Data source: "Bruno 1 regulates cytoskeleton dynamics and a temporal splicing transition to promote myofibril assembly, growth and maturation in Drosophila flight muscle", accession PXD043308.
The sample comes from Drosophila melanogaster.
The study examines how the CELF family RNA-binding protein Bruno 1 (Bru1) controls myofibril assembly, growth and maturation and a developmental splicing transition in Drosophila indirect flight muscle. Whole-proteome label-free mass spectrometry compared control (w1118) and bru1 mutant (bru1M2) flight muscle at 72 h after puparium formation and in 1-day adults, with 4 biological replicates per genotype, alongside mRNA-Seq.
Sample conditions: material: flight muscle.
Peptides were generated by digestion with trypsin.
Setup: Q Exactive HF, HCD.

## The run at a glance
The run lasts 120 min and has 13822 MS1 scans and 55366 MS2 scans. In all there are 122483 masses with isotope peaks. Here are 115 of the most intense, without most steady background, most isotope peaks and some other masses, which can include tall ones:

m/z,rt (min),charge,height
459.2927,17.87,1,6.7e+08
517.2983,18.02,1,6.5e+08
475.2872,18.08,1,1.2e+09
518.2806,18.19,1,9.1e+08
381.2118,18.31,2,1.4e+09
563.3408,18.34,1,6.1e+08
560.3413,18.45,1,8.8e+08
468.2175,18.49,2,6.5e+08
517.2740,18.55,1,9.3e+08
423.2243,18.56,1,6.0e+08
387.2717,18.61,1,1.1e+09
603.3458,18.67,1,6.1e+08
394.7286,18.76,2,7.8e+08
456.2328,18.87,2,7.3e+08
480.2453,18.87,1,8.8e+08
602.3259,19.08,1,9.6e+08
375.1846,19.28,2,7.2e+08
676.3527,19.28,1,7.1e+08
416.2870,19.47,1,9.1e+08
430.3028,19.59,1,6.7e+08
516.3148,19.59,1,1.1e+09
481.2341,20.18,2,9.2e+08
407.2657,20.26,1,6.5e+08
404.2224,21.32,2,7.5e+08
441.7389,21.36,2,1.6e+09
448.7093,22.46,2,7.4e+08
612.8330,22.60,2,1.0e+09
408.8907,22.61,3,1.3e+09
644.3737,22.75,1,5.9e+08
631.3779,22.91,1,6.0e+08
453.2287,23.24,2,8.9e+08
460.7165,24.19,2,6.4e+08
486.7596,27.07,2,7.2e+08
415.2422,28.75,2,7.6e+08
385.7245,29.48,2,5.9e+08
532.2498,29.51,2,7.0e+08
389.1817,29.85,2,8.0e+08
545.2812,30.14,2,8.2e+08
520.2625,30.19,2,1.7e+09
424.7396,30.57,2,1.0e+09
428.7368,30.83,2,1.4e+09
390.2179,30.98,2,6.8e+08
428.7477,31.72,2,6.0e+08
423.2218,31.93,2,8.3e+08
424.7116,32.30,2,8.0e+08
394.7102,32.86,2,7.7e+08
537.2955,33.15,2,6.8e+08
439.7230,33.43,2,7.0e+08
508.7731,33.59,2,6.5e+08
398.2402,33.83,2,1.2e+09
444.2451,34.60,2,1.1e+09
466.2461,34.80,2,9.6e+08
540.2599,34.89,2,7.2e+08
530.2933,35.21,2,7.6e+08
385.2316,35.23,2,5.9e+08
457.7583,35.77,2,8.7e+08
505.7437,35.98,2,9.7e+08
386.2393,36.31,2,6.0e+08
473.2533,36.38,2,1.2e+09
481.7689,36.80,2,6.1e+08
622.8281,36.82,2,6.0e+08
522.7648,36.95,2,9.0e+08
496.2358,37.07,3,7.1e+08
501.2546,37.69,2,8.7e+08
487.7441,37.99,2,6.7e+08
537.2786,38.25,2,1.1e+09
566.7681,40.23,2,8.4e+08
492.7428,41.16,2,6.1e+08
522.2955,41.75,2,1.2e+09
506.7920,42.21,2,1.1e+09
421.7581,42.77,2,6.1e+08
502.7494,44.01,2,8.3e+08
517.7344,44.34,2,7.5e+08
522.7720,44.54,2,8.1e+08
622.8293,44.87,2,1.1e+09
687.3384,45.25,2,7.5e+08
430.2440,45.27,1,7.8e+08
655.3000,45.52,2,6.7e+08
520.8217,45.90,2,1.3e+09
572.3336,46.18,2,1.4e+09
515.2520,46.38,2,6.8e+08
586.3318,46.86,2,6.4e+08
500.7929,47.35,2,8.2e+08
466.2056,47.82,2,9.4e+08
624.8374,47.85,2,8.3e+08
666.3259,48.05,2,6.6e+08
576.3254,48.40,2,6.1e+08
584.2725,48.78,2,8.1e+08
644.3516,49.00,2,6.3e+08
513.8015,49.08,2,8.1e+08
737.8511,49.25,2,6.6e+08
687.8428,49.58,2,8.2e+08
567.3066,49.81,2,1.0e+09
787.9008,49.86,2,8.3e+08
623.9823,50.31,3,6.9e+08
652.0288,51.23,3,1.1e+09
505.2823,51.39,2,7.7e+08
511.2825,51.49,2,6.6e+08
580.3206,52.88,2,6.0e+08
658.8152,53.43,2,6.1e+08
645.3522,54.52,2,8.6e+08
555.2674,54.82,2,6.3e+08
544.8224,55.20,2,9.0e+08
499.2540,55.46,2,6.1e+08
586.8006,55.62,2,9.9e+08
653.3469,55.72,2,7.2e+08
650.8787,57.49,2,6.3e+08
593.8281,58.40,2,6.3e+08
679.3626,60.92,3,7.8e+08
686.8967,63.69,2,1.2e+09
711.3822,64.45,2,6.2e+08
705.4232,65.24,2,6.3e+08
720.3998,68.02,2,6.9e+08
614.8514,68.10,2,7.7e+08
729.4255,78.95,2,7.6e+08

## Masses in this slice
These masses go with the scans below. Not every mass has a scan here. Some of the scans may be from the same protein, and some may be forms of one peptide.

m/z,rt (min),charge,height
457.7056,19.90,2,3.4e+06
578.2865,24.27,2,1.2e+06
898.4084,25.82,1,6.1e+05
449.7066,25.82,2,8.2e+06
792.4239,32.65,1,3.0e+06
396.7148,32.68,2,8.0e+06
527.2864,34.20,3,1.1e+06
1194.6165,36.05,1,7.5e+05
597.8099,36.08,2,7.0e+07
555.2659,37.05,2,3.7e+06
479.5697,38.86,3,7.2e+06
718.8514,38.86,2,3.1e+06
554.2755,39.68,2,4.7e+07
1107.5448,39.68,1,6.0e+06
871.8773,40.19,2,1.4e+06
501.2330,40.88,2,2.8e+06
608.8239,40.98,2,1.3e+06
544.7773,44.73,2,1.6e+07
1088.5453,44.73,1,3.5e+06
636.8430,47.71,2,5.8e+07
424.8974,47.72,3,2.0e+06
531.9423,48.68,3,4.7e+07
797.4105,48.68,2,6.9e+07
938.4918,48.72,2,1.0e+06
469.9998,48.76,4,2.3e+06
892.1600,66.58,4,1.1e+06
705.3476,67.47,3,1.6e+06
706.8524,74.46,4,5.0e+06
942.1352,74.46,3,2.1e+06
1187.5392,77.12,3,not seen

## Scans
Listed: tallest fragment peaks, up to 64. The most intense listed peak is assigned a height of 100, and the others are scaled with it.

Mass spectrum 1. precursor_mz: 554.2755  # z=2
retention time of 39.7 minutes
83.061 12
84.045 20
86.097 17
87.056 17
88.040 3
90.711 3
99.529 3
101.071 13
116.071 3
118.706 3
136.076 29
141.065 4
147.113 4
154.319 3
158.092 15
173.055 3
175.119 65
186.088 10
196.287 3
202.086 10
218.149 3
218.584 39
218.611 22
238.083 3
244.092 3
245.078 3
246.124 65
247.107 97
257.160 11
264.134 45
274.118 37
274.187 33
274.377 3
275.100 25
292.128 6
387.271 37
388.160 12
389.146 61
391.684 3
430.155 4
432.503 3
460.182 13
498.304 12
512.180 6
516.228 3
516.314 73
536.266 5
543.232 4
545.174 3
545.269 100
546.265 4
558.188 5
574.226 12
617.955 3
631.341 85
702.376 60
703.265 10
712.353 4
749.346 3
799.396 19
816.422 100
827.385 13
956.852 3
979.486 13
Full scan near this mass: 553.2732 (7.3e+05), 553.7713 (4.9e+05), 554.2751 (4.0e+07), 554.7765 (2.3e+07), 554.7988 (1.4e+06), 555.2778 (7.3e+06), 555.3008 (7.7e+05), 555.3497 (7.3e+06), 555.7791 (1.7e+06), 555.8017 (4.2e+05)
Hits:
  QYNADEIVR: very high, 99%
Protein: Paramyosin, short form (Prm, P35416)
Matched peaks:
84.045: imm(E-18)
86.097: imm(L/I)
87.056: imm(N)
88.040: imm(D)
101.071: a1
136.076: imm(Y)
158.092: y1-17
175.119: y1
186.088: int NA
245.078: int DE
257.160: y2-17
264.134: a2
274.118: b2-18
274.187: y2
275.100: b2-17
292.128: b2
387.271: y3
388.160: b3-18
389.146: b3-17
430.155: int NADE
460.182: b4-17
498.304: y4-18
516.314: y4
545.269: precursor-18^2
574.226: b5-18
631.341: y5
702.376: y6
703.265: b6-18
799.396: y7-17
816.422: y7
979.486: y8

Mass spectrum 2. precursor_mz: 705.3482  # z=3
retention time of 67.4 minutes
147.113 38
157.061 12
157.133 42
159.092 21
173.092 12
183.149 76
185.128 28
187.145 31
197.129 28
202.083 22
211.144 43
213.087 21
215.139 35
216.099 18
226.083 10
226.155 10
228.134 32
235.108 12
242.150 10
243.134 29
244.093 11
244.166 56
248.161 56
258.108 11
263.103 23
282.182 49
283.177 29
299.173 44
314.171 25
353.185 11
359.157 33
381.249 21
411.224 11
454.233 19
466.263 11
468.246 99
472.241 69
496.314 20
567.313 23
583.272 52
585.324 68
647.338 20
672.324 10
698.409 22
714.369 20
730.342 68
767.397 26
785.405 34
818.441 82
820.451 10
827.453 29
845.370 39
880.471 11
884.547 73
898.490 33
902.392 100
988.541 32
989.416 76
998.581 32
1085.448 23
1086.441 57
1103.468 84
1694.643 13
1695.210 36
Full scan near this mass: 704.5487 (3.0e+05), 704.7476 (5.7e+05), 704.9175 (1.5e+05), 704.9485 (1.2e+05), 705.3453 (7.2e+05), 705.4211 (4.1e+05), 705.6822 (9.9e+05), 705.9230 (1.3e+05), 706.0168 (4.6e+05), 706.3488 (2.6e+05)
Hits:
  ITEQLIEAINSGDFDGYTK: very high, 99%
Protein: Calcium/calmodulin-dependent protein kinase type II alpha chain (CaMKII, Q00168)
Matched peaks:
147.113: y1
157.133: int AI-28
185.128: int AI
187.145: a2
197.129: b2-18
202.083: int NS
215.139: b2
228.134: int IN
235.108: int DF-28
242.150: int QL
243.134: int IE
248.161: y2
258.108: int EQ
263.103: int DF
299.173: int AIN
314.171: int IEA
359.157: int TEQ
411.224: y3
454.233: b4-18
468.246: y4
472.241: b4
567.313: b5-18
583.272: y5
585.324: b5
698.409: b6
730.342: y6
827.453: b7
845.370: y7
880.471: b8-18
898.490: b8
902.392: y8
989.416: y9
1085.448: y10-18
1086.441: y10-17
1103.468: y10

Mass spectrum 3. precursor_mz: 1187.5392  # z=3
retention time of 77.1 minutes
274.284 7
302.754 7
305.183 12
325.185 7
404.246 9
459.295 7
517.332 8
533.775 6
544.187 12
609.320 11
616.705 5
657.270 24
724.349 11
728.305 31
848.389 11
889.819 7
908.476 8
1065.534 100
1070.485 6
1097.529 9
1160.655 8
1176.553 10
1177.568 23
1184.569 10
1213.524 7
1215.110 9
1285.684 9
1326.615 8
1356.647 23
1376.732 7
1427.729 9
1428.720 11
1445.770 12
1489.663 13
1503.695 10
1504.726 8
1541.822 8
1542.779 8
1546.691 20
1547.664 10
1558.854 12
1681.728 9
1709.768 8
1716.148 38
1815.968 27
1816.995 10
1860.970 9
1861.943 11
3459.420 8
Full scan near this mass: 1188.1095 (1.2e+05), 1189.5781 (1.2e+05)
Hits:
  FRPTTTTYEDNYGYTMNFYQPMLDYLDAK via the M+2 peak: high, 85%
Protein: Paramyosin, short form (Prm, P35416)
Matched peaks:
609.320: y5
724.349: y6
1065.534: y9
1097.529: b9
1176.553: y10-17
1326.615: b11
1356.647: y11
1489.663: b12
1503.695: y12
1546.691: b13
1709.768: b14

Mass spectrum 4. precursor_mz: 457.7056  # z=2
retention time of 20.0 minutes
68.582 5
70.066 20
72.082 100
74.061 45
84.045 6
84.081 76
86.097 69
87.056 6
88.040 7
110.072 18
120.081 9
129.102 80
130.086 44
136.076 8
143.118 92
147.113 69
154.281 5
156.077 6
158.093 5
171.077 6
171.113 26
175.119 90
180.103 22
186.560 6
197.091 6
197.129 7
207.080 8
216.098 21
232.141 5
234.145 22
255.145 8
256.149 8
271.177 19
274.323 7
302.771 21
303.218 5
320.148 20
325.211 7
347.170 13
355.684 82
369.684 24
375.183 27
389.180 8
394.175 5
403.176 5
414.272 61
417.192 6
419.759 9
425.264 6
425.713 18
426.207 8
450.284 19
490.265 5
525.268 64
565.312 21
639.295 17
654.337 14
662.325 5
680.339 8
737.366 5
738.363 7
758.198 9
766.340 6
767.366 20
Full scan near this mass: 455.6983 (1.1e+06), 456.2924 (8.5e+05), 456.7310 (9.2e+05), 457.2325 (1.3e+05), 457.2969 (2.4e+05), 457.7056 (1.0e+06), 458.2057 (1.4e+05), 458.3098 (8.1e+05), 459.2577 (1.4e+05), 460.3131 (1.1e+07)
Hits:
  M(ox)SDDFKR: high, 90%
Protein: Paramyosin, short form (Prm, P35416)
Matched peaks:
84.081: imm(K-17)
88.040: imm(D)
120.081: imm(F)
158.093: y1-17
171.077: b2-64
175.119: y1
207.080: a2
303.218: y2
375.183: y6-18^2
450.284: y3
565.312: y4
662.325: y5-18
680.339: y5
767.366: y6

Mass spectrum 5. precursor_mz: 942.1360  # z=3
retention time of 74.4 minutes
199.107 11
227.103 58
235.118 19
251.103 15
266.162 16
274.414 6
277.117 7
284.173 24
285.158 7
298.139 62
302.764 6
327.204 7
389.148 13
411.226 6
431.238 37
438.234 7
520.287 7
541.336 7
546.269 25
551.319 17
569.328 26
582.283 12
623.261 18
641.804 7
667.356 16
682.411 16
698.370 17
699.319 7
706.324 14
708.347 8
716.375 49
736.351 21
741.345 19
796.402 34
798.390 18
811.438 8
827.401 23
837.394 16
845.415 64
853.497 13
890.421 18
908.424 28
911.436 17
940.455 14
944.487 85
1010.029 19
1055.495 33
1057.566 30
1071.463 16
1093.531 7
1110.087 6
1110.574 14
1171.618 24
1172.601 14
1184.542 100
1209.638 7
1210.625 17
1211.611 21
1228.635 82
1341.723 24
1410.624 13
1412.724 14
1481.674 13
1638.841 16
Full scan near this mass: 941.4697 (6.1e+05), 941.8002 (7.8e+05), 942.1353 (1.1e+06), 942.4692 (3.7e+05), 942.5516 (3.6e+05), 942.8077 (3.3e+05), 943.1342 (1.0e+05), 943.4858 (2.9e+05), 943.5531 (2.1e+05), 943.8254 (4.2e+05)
Hits:
  IC(cam)DPHLTAFEPEALGNLVEGIDFHK via the M+2 peak: very high, 99%
Protein: Calcium/calmodulin-dependent protein kinase type II alpha chain (CaMKII, Q00168)
Matched peaks:
199.107: int EP-28
227.103: int EP
235.118: int PH
266.162: y2-18
277.117: int FE
284.173: y2
285.158: int LGN
298.139: int PEA
327.204: int NLV
389.148: b3
411.226: int PEAL
431.238: y3
520.287: y9-18^2
546.269: y4
623.261: b5
667.356: int PHLTAF
698.370: y6-18
708.347: a6
716.375: y6
736.351: b6
741.345: b13^2
827.401: y7-18
837.394: b7
845.415: y7
890.421: b8-18
908.424: b8
944.487: y8
1055.495: b9
1057.566: y9
1171.618: y10
1184.542: b10
1210.625: y11-18
1211.611: y11-17
1228.635: y11
1341.723: y12
1410.624: b12
1481.674: b13
1638.841: y15

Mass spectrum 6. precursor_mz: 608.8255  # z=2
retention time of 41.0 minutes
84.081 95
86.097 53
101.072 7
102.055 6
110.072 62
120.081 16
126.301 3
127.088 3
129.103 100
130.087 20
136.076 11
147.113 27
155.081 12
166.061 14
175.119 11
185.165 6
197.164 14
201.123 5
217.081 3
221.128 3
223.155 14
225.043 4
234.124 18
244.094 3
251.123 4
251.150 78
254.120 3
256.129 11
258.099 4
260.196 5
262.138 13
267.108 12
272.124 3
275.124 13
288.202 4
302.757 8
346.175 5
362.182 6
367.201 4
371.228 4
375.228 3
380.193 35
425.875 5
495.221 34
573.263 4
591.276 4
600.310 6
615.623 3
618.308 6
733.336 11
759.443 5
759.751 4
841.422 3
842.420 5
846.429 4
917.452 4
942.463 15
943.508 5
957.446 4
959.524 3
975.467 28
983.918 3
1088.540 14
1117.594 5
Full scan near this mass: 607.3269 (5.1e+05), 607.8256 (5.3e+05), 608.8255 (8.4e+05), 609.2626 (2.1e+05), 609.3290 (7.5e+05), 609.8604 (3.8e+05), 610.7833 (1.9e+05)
Hits:
  KIELDNELDK: very high, 99%
Protein: Paramyosin, short form (Prm, P35416)
Matched peaks:
84.081: imm(K-17)
86.097: imm(L/I)
102.055: imm(E)
129.103: y1-18
130.087: y1-17
147.113: y1
262.138: y2
371.228: b3
375.228: y3
600.310: precursor-17^2
618.308: y5
733.336: y6
842.420: b7
846.429: y7
957.446: y8-18
975.467: y8
1088.540: y9

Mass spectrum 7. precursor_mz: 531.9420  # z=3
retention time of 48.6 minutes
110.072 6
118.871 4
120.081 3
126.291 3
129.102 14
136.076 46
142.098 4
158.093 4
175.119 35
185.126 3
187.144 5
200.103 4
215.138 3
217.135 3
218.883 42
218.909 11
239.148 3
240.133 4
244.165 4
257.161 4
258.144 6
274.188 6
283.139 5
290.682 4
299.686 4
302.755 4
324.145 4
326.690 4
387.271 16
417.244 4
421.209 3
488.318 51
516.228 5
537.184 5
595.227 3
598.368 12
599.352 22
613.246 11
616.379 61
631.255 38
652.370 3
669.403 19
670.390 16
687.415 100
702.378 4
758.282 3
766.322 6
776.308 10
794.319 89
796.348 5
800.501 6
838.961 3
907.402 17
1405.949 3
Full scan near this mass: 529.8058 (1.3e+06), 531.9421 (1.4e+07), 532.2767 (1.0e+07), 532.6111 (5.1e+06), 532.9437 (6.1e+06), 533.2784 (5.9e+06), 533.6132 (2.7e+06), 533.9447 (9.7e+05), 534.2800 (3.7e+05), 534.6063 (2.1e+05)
Hits:
  KEEEDYIAQTLVR: very high, 99%
Protein: Paramyosin, short form (Prm, P35416)
Matched peaks:
136.076: imm(Y)
158.093: y1-17
175.119: y1
185.126: int IA
187.144: int TL-28
200.103: int AQ
215.138: int TL
240.133: b2-18
257.161: y2-17
258.144: b2
274.188: y2
299.686: y5-18^2
387.271: y3
488.318: y4
516.228: b4
537.184: int EEDY
598.368: y5-18
599.352: y5-17
613.246: b5-18
616.379: y5
631.255: b5
669.403: y6-18
670.390: y6-17
687.415: y6
766.322: a6
776.308: b6-18
794.319: b6
800.501: y7
907.402: b7

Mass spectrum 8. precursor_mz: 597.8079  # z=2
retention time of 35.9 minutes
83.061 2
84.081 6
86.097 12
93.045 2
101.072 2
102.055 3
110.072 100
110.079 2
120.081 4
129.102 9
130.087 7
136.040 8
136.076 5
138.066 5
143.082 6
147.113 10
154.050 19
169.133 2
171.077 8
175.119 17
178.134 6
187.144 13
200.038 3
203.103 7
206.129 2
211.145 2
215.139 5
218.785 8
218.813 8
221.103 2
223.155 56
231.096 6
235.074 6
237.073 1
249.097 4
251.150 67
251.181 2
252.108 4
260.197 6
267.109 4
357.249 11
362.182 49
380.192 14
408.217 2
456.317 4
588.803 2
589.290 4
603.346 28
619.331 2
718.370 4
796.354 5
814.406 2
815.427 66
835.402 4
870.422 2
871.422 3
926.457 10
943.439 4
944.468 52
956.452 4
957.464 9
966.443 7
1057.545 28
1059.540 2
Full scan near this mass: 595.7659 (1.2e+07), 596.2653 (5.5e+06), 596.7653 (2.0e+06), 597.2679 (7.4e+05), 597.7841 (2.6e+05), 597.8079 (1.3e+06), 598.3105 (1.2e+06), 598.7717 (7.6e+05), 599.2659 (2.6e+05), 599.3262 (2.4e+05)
Hits:
  HLEPDTVVER: very high, 99%
Protein: Paramyosin, short form (Prm, P35416)
Matched peaks:
86.097: imm(L/I)
102.055: imm(E)
110.072: imm(H)
175.119: y1
223.155: a2
251.150: b2
362.182: b3-18
380.192: b3
408.217: y7^2
588.803: precursor-18^2
589.290: precursor-17^2
603.346: y5
718.370: y6
815.427: y7
926.457: y8-18
944.468: y8
1057.545: y9

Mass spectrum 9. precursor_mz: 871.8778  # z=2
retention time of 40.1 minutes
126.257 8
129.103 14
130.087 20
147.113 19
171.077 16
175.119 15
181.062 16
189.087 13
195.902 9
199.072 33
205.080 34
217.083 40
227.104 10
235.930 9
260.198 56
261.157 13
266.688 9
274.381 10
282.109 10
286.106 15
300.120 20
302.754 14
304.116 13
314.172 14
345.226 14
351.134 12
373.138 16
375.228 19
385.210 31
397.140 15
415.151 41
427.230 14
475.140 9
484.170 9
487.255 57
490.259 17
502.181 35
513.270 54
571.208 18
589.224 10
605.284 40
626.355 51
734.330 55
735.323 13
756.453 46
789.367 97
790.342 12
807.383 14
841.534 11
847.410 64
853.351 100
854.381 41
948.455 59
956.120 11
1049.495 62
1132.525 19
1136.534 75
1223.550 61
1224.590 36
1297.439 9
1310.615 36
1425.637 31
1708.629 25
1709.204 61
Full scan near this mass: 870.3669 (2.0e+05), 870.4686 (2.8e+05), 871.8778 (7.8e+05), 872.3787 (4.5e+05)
Hits:
  ESTDSSSTTLEDDDIK: very high, 99%
Protein: Calcium/calmodulin-dependent protein kinase type II alpha chain (CaMKII, Q00168)
Matched peaks:
129.103: y1-18
130.087: y1-17
147.113: y1
189.087: a2
199.072: b2-18
217.083: b2
260.198: y2
286.106: int STD-18
300.120: b3-18
304.116: int STD
375.228: y3
415.151: b4-18
490.259: y4
502.181: b5-18
589.224: b6-18
605.284: y5
734.330: y6
847.410: y7
948.455: y8
1049.495: y9
1136.534: y10
1223.550: y11
1310.615: y12
1425.637: y13

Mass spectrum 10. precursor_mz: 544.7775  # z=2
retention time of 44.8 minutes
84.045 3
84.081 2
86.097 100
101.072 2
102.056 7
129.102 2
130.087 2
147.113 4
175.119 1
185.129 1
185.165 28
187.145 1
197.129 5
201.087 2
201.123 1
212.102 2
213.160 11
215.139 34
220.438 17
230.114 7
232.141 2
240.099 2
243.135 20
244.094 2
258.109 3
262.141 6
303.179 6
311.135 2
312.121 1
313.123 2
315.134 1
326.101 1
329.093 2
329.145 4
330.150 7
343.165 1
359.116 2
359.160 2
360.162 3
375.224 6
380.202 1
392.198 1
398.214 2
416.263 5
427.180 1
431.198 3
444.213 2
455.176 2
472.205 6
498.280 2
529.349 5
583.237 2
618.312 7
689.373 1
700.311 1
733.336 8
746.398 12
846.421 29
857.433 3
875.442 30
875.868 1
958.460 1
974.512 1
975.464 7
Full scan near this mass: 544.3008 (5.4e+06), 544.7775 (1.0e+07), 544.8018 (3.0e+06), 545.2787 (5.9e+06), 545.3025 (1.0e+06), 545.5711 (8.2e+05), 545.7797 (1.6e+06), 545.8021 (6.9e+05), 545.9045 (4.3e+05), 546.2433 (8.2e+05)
Against scan 6, the neutral mass is about 128.10 Da lighter. The peaks in common include that scan's y1, y2, y3, y5, y6, y7 and y8. Shifted by that mass: scan 6's b3 to 243.135 (b2 here).
Hits:
  IELDNELDK: very high, 99%
Protein: Paramyosin, short form (Prm, P35416)
Matched peaks:
84.045: imm(E-18)
84.081: imm(K-17)
86.097: imm(L/I)
102.056: imm(E)
129.102: y1-18
130.087: y1-17
147.113: y1
215.139: a2
243.135: b2
244.094: int NE
262.141: y2
343.165: int LDN
375.224: y3
472.205: int ELDN
618.312: y5
733.336: y6
846.421: y7
975.464: y8
Probably co-isolated: LVEGC(cam)LIAGR, 2+, precursor 544.30. Ions: y1 175.119, b2 213.160, y2 232.141, y3 303.179, y4 416.263, y5 529.349, y6 689.373, y7 746.398, y8 875.442, y9 974.512

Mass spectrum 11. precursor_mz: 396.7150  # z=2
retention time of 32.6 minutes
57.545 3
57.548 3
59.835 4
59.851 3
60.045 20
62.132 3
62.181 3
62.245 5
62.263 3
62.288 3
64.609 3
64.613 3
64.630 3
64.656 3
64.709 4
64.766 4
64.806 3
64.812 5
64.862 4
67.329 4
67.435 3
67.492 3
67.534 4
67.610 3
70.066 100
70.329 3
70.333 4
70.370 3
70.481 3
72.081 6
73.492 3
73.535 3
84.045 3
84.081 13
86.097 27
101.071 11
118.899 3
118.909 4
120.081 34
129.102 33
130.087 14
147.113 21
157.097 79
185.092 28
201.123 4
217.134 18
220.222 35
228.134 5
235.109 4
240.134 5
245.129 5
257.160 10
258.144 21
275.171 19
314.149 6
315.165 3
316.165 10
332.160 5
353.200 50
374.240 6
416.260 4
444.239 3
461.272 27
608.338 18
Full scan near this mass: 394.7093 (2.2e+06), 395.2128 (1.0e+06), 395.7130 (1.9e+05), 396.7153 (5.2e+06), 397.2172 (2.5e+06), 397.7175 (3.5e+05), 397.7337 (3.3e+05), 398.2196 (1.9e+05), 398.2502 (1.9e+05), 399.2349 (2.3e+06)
Hits:
  SPFSVQK: very high, 99%
Protein: Paramyosin, short form (Prm, P35416)
Matched peaks:
60.045: a1
70.066: imm(P)
72.081: imm(V)
84.045: imm(Q-17)
84.081: imm(K-17)
101.071: imm(Q)
120.081: imm(F)
129.102: y1-18
130.087: y1-17
147.113: y1
157.097: a2
185.092: b2
217.134: int PF-28
228.134: int VQ
235.109: int FS
245.129: int PF
257.160: y2-18
258.144: y2-17
275.171: y2
314.149: b3-18
315.165: int SVQ
332.160: b3
353.200: y6^2
374.240: y3
461.272: y4
608.338: y5

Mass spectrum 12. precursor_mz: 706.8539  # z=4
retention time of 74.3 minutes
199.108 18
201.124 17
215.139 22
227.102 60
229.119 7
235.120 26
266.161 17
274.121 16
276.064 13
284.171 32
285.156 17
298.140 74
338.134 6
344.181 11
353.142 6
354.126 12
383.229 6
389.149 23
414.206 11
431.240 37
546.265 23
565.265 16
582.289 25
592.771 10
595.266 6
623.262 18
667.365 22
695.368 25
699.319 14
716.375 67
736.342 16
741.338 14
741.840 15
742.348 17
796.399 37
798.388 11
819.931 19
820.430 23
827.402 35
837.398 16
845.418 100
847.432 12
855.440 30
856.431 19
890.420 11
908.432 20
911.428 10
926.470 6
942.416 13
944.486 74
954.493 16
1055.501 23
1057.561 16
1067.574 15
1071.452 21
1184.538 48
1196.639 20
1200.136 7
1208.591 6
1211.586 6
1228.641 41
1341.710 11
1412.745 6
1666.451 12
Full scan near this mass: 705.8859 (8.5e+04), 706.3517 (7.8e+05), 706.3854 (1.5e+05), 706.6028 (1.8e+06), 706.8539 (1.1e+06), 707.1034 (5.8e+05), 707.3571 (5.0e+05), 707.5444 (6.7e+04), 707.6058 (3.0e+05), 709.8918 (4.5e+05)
Hits:
  IC(cam)DPHLTAFEPEALGNLVEGIDFHK via the M+2 peak: very high, 99%
Protein: Calcium/calmodulin-dependent protein kinase type II alpha chain (CaMKII, Q00168)
Matched peaks:
199.108: int EP-28
201.124: int VE-28
215.139: int LT
227.102: int EP
229.119: int VE
235.120: int PH
266.161: y2-18
274.121: b2
276.064: int C(cam)D
284.171: y2
285.156: int LGN
298.140: int PEA
389.149: b3
414.206: y3-17
431.240: y3
546.265: y4
582.289: int PEALGN
592.771: b10^2
595.266: a5
623.262: b5
716.375: y6
736.342: b6
741.338: b13^2
741.840: b13^2 iso1
742.348: b13^2 iso2
819.931: y15^2
820.430: y15^2 iso1
827.402: y7-18
837.398: b7
845.418: y7
890.420: b8-18
908.432: b8
926.470: y8-18
944.486: y8
1055.501: b9
1057.561: y9
1184.538: b10
1211.586: y11-17
1228.641: y11
1341.710: y12
1412.745: y13

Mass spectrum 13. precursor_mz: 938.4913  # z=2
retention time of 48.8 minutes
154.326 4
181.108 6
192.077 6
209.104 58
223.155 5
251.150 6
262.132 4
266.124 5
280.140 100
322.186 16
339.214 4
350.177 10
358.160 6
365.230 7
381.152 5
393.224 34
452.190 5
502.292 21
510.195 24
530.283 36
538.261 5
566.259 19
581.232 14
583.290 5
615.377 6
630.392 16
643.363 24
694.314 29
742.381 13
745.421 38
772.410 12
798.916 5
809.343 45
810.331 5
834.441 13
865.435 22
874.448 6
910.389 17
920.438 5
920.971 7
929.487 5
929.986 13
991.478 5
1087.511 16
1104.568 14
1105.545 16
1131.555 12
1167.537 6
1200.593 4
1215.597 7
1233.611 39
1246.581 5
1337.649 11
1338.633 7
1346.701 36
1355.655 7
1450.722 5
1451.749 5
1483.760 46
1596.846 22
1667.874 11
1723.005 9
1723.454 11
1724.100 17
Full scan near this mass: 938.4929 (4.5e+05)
Hits:
  AHALHIELMDDRLVDK: very high, 99%
Protein: Paramyosin, short form (Prm, P35416)
Matched peaks:
181.108: a2
209.104: b2
223.155: int LH-28
251.150: int LH
262.132: b3-18
280.140: b3
322.186: int HAL
365.230: a4
393.224: b4
530.283: b5
630.392: y5
643.363: b6
742.381: y12^2
745.421: y6
772.410: b7
798.916: y13^2
834.441: y14^2
865.435: b15^2
929.487: precursor-18^2
929.986: precursor-17^2
991.478: y8
1104.568: y9
1131.555: b10
1215.597: y10-18
1233.611: y10
1246.581: b11
1346.701: y11
1483.760: y12
1596.846: y13
1667.874: y14

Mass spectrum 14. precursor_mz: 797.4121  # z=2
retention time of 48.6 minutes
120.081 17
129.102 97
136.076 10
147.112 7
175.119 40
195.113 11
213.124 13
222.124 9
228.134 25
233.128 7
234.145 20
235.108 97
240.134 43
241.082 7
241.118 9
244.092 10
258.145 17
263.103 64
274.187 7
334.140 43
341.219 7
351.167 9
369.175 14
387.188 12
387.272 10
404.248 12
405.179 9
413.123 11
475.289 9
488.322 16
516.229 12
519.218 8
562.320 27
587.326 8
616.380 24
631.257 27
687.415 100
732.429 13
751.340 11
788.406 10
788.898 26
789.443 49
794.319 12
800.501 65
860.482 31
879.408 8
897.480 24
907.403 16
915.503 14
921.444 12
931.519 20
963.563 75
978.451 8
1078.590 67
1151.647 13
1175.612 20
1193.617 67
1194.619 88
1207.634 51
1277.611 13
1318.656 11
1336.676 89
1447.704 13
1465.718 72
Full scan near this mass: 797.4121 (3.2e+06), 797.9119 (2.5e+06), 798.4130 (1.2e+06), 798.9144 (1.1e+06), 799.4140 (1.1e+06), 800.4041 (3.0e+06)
The same neutral mass as scan 7, at another charge and at about the same time. The peaks in common include scan 7's b7, y1, y2, y3, y4, y5, y6 and y7.
Hits:
  KEEEDYIAQTLVR: very high, 99%
Protein: Paramyosin, short form (Prm, P35416)
Matched peaks:
136.076: imm(Y)
175.119: y1
240.134: b2-18
241.118: b2-17
258.145: b2
274.187: y2
369.175: b3-18
387.188: b3
387.272: y3
488.322: y4
516.229: b4
616.380: y5
631.257: b5
687.415: y6
788.406: precursor-18^2
788.898: precursor-17^2
794.319: b6
800.501: y7
879.408: a7
907.403: b7
963.563: y8
978.451: b8
1078.590: y9
1207.634: y10
1318.656: y11-18
1336.676: y11
1447.704: y12-18
1465.718: y12

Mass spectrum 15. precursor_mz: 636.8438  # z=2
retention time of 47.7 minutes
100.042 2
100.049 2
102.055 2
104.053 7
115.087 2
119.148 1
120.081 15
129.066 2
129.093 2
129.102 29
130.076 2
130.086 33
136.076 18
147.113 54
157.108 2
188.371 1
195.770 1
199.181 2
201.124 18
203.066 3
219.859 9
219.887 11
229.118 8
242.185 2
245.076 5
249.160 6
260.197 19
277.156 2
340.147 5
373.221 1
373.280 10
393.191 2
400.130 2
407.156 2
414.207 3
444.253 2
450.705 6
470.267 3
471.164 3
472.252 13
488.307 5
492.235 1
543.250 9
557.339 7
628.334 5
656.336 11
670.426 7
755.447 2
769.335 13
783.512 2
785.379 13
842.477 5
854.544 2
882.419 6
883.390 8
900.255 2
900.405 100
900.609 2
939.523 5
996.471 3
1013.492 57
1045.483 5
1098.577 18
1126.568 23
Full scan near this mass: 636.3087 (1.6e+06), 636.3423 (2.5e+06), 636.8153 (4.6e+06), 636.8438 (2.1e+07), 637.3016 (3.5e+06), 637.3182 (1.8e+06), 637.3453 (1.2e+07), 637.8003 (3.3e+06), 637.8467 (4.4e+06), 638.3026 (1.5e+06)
Hits:
  RQEELEDLIK: very high, 99%
Protein: Paramyosin, short form (Prm, P35416)
Matched peaks:
102.055: imm(E)
129.102: y1-18
130.086: y1-17
147.113: y1
201.124: int DL-28
229.118: int DL
242.185: y2-18
245.076: int ED
260.197: y2
373.280: y3
393.191: b6^2
414.207: b3
450.705: b7^2
488.307: y4
543.250: b4
628.334: precursor-17^2
656.336: b5
785.379: b6
900.405: b7
996.471: b8-17
1013.492: b8
1098.577: y9-18
1126.568: b9

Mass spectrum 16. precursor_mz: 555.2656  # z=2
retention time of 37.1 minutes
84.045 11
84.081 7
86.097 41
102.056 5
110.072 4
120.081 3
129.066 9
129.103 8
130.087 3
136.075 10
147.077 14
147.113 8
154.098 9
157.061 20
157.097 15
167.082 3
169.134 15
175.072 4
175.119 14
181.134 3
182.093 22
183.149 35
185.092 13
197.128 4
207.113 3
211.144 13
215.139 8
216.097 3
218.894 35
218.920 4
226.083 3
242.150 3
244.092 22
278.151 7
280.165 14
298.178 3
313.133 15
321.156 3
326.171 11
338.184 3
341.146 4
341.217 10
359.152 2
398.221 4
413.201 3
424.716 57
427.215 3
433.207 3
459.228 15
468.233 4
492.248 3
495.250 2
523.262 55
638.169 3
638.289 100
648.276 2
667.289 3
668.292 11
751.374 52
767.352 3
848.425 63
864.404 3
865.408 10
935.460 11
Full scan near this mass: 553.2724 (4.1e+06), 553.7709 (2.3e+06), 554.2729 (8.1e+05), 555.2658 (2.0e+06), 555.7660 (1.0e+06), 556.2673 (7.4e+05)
Hits:
  SSSPLDGQYR: very high, 99%
Protein: Paramyosin, short form (Prm, P35416)
Matched peaks:
84.045: imm(Q-17)
86.097: imm(L/I)
136.075: imm(Y)
147.077: a2
157.061: b2-18
157.097: int SP-28
167.082: int SP-18
175.072: b2
175.119: y1
183.149: int PL-28
185.092: int SP
211.144: int PL
244.092: b3-18
280.165: int SPL-18
298.178: int SPL
321.156: y2-17
326.171: int PLD
338.184: y2
341.146: b4-18
413.201: int SPLD
424.716: y7^2
459.228: y8-18^2
468.233: y8^2
523.262: y4
638.289: y5
751.374: y6
848.425: y7
935.460: y8

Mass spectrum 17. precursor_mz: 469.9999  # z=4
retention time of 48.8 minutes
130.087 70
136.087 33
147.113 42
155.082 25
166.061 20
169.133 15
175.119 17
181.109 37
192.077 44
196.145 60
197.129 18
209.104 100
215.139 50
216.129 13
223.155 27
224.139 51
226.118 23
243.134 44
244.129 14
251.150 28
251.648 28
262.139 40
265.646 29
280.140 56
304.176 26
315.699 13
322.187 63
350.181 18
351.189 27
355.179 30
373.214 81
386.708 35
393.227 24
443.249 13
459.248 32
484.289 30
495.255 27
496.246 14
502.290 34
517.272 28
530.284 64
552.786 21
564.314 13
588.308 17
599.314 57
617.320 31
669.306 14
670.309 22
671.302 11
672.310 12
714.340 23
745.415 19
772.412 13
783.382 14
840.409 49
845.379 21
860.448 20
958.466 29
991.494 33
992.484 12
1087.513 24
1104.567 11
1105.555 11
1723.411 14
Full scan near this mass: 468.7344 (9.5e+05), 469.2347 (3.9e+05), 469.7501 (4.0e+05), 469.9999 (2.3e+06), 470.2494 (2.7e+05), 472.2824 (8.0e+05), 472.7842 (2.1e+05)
Hits:
  AHALHIELMDDRLVDK via the M+1 peak: very high, 99%
Protein: Paramyosin, short form (Prm, P35416)
Matched peaks:
130.087: y1-17
147.113: y1
181.109: y3^2
209.104: b2
215.139: int IE-28
223.155: int LH-28
243.134: int IE
244.129: y2-18
251.150: int LH
262.139: y2
265.646: b5^2
280.140: b3
315.699: y5^2
322.187: b6^2
373.214: y6^2
386.708: b7^2
393.227: b4
443.249: b8^2
459.248: int HALH
484.289: int DRLV
495.255: y12^3
496.246: y8^2
502.290: a5
530.284: b5
552.786: y9^2
617.320: y10^2
745.415: y6
772.412: b7
860.448: y7
991.494: y8
1104.567: y9

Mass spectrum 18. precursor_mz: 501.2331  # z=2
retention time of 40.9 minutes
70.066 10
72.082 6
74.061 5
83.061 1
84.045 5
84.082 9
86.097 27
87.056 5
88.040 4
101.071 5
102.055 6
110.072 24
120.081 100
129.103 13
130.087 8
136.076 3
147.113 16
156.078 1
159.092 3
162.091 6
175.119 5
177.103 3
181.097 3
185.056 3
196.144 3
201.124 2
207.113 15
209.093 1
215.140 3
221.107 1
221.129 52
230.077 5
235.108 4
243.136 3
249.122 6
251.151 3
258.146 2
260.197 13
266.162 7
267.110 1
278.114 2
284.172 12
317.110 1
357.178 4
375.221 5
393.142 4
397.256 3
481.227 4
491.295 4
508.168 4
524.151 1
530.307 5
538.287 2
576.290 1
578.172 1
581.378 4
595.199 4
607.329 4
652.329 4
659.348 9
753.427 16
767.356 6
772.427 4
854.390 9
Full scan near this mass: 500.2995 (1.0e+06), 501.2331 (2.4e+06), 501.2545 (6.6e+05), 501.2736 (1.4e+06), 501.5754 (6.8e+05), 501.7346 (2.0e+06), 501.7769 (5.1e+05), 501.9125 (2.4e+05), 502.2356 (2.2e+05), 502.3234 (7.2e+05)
Hits:
  FSDNYDIK: very high, 99%
Protein: Calcium/calmodulin-dependent protein kinase type II alpha chain (CaMKII, Q00168)
Matched peaks:
84.082: imm(K-17)
86.097: imm(L/I)
87.056: imm(N)
88.040: imm(D)
120.081: imm(F)
129.103: y1-18
130.087: y1-17
136.076: imm(Y)
147.113: y1
207.113: a2
230.077: int DN
235.108: b2
260.197: y2
278.114: int NY
317.110: int SDN
375.221: y3
393.142: int DNY
508.168: int DNYD
538.287: y4
652.329: y5
767.356: y6
854.390: y7

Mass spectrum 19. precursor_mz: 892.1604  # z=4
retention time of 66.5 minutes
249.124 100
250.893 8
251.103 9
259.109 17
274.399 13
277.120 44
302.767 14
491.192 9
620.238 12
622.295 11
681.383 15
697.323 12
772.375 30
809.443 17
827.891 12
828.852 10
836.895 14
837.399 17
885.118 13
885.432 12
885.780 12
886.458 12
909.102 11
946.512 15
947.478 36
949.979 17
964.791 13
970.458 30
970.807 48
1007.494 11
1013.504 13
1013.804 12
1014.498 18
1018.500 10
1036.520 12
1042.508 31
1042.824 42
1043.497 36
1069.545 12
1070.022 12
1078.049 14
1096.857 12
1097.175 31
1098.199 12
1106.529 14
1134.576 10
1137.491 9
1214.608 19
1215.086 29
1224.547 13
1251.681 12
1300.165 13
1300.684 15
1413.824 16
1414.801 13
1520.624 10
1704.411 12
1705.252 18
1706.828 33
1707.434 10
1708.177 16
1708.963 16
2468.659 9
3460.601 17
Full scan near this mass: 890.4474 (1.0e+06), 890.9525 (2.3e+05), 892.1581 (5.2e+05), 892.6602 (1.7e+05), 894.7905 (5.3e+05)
Hits:
  EFYSEADASHC(cam)IQQILESVNHC(cam)HQNGVVHR via the M+1 peak: high, 90%
Protein: Calcium/calmodulin-dependent protein kinase type II alpha chain (CaMKII, Q00168)
Matched peaks:
249.124: a2
259.109: b2-18
277.120: b2
622.295: y10^2
681.383: y6
772.375: y13^2
809.443: y7
827.891: y14-18^2
836.895: y14^2
837.399: y14^2 iso1
946.512: y8
949.979: y16^2
970.458: y25^3
1042.508: y27^3
1069.545: y18-17^2
1078.049: y18^2
1096.857: y28^3
1106.529: y9
1134.576: y19^2
1214.608: y20^2
1520.624: b13-18

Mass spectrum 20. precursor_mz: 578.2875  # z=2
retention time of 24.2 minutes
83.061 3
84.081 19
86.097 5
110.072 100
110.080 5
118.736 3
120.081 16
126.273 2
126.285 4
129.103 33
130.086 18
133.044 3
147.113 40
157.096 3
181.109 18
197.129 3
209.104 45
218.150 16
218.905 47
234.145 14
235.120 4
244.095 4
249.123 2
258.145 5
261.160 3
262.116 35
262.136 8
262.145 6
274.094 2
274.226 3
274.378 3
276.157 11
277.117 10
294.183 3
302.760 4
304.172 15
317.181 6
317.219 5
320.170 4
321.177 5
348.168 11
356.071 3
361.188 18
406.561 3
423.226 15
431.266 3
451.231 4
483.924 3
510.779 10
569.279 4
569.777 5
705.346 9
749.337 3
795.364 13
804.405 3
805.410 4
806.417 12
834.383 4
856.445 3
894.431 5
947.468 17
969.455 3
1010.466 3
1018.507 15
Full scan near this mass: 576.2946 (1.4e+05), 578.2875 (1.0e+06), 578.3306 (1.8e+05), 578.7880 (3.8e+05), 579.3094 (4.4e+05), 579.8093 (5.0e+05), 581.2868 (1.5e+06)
Hits:
  HALETNEVDK: very high, 99%
Protein: Nahoda protein (nahoda, Q9GP66)
Matched peaks:
84.081: imm(K-17)
86.097: imm(L/I)
110.072: imm(H)
129.103: y1-18
130.086: y1-17
147.113: y1
181.109: a2
209.104: b2
244.095: int NE
451.231: b4
569.279: precursor-18^2
569.777: precursor-17^2
705.346: y6
795.364: b7
834.383: y7
894.431: b8
947.468: y8
1018.507: y9

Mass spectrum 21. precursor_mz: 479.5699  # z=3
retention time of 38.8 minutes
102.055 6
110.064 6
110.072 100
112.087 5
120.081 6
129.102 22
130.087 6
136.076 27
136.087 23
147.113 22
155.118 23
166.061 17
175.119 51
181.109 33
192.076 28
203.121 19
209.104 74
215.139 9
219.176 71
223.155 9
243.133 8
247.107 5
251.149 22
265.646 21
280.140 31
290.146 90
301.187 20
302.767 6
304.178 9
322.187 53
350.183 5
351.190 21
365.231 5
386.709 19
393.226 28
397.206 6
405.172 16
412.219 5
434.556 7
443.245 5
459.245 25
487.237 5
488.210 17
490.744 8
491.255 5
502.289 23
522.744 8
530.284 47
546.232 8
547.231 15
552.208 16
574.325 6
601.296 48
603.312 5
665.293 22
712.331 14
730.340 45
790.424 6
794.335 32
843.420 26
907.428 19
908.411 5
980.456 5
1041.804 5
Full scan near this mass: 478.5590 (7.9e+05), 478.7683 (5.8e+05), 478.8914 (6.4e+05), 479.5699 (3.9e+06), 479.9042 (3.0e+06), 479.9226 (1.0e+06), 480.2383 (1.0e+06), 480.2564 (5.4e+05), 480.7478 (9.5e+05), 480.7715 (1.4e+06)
Relative to scan 13, this peptide measures about 439.28 Da lighter. Shared peaks include scan 13's b2, b3, b4 and b5. Shifted by that mass, divided by the ion's charge: scan 13's y8 to 552.208 (y4 here), y9 to 665.293 (y5 here), y10 to 794.335 (y6 here), y11 to 907.428 (y7 here), y12^2 to 522.744 (y8^2 here).
Hits:
  AHALHIELM(ox)DDR: very high, 99%
Protein: Paramyosin, short form (Prm, P35416)
Matched peaks:
102.055: imm(E)
110.072: imm(H)
112.087: imm(R-17)
175.119: y1
181.109: a2
209.104: b2
215.139: int IE-28
223.155: int LH-28
243.133: int IE
251.149: int LH
265.646: b5^2
280.140: b3
290.146: y2
322.187: b6^2
365.231: a4
386.709: b7^2
393.226: b4
405.172: y3
459.245: int HALH
488.210: y4-64
490.744: y8-64^2
502.289: a5
522.744: y8^2
530.284: b5
552.208: y4
601.296: y5-64
665.293: y5
730.340: y6-64
794.335: y6
843.420: y7-64
907.428: y7

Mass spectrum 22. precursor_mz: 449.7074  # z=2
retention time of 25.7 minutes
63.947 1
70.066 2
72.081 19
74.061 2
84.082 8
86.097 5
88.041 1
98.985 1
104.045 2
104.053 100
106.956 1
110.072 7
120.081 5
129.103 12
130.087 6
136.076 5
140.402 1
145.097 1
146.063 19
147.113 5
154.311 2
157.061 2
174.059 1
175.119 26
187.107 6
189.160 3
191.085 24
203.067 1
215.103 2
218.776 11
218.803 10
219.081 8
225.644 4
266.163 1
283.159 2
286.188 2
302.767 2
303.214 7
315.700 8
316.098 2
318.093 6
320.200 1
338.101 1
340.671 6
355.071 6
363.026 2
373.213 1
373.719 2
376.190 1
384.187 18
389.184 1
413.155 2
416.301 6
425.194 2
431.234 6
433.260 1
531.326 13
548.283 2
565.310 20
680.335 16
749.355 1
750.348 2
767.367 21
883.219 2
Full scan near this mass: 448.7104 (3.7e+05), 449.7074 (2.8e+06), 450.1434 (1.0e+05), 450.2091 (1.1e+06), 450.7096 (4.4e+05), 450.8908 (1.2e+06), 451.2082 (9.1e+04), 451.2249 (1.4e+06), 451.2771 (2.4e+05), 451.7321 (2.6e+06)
Compared with scan 4, this peptide measures about 16.00 Da lighter. Recurring here: scan 4's y1, y2, y4, y5 and y6.
Hits:
  MSDDFKR: very high, 98%
Protein: Paramyosin, short form (Prm, P35416)
Matched peaks:
84.082: imm(K-17)
88.041: imm(D)
104.053: imm(M)
120.081: imm(F)
175.119: y1
191.085: a2
203.067: int SD
219.081: b2
283.159: y4^2
286.188: y2-17
303.214: y2
316.098: b3-18
318.093: int SDD
340.671: y5^2
384.187: y6^2
433.260: y3-17
548.283: y4-17
565.310: y4
680.335: y5
749.355: y6-18
750.348: y6-17
767.367: y6

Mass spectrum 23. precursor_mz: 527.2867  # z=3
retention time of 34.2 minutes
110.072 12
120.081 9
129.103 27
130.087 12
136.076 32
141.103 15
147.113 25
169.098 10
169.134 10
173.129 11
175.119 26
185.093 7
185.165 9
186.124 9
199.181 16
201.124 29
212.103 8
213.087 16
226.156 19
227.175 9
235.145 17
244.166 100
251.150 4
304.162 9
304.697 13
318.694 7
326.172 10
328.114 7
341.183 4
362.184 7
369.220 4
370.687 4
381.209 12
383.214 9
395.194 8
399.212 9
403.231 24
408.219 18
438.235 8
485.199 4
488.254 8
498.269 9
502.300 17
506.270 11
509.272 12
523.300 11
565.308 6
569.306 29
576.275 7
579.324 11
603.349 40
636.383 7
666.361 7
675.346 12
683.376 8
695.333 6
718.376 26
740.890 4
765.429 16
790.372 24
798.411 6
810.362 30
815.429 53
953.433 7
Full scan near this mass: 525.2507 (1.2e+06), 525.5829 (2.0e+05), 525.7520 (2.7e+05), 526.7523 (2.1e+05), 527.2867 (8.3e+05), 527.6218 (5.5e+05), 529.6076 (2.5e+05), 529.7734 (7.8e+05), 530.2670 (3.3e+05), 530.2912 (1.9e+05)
Relative to scan 8, the neutral mass is about 385.24 Da heavier. Recurring here: that scan's y1, y5, y6, y7 and y7^2. Shifted by that mass: scan 8's b2 to 636.383 (b5 here), b3 to 765.429 (b6 here).
Hits:
  VTK(cam)HLEPDTVVER: low, 50%
  VTKH(cam)LEPDTVVER: very low, 20%
Protein: Paramyosin, short form (Prm, P35416), if the peptide is right
Matched peaks, taking the likeliest candidate:
110.072: imm(H)
173.129: a2
175.119: y1
201.124: b2
304.162: y2
318.694: b5^2
383.214: b6^2
399.212: y7-18^2
403.231: y3
408.219: y7^2
502.300: y4
506.270: b4-17
523.300: b4
565.308: int K(cam)HLE
603.349: y5
636.383: b5
718.376: y6
740.890: y12^2
765.429: b6
815.429: y7

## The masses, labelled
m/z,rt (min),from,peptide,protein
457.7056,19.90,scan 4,M(ox)SDDFKR,Prm
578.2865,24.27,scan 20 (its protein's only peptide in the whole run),HALETNEVDK,nahoda (rests on one peptide)
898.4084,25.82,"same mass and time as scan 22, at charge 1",MSDDFKR,Prm
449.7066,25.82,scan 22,MSDDFKR,Prm
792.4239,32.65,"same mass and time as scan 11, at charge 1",SPFSVQK,Prm
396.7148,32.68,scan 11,SPFSVQK,Prm
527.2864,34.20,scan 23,VTK(cam)HLEPDTVVER (uncertain),"Prm, if the peptide is right"
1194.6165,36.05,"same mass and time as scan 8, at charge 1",HLEPDTVVER,Prm
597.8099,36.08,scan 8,HLEPDTVVER,Prm
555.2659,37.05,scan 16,SSSPLDGQYR,Prm
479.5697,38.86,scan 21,AHALHIELM(ox)DDR,Prm
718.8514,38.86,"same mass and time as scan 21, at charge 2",AHALHIELM(ox)DDR,Prm
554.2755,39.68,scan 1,QYNADEIVR,Prm
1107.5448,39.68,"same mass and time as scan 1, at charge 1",QYNADEIVR,Prm
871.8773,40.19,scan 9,ESTDSSSTTLEDDDIK,CaMKII
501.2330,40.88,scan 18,FSDNYDIK,CaMKII
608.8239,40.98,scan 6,KIELDNELDK,Prm
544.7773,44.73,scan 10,IELDNELDK,Prm
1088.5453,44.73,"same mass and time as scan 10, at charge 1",IELDNELDK,Prm
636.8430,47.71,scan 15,RQEELEDLIK,Prm
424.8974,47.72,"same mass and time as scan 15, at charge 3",RQEELEDLIK,Prm
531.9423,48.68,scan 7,KEEEDYIAQTLVR,Prm
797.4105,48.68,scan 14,KEEEDYIAQTLVR,Prm
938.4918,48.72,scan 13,AHALHIELMDDRLVDK,Prm
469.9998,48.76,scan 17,AHALHIELMDDRLVDK via the M+1 peak,Prm
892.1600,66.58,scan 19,EFYSEADASHC(cam)IQQILESVNHC(cam)HQNGVVHR via the M+1 peak,CaMKII
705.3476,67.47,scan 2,ITEQLIEAINSGDFDGYTK,CaMKII
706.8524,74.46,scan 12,IC(cam)DPHLTAFEPEALGNLVEGIDFHK via the M+2 peak,CaMKII
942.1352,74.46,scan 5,IC(cam)DPHLTAFEPEALGNLVEGIDFHK via the M+2 peak,CaMKII
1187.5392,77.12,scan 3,FRPTTTTYEDNYGYTMNFYQPMLDYLDAK via the M+2 peak,Prm

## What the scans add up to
- Scans 1, 3, 4, 6, 7, 8, 10, 11, 13, 14, 15, 16, 17, 21 and 22: 12 peptides of Paramyosin, short form (Prm, P35416). These scans cover residues 12-40, 70-78, 100-106, 116-125, 133-142, 154-170, 197-209 and 221-246 of its 640 residues. Scan 23 may belong here too.
- Scans 2, 5, 9, 12, 18 and 19: 5 peptides of Calcium/calmodulin-dependent protein kinase type II alpha chain (CaMKII, Q00168). These scans cover residues 10-17, 106-135, 331-346 and 396-439 of its 530 residues.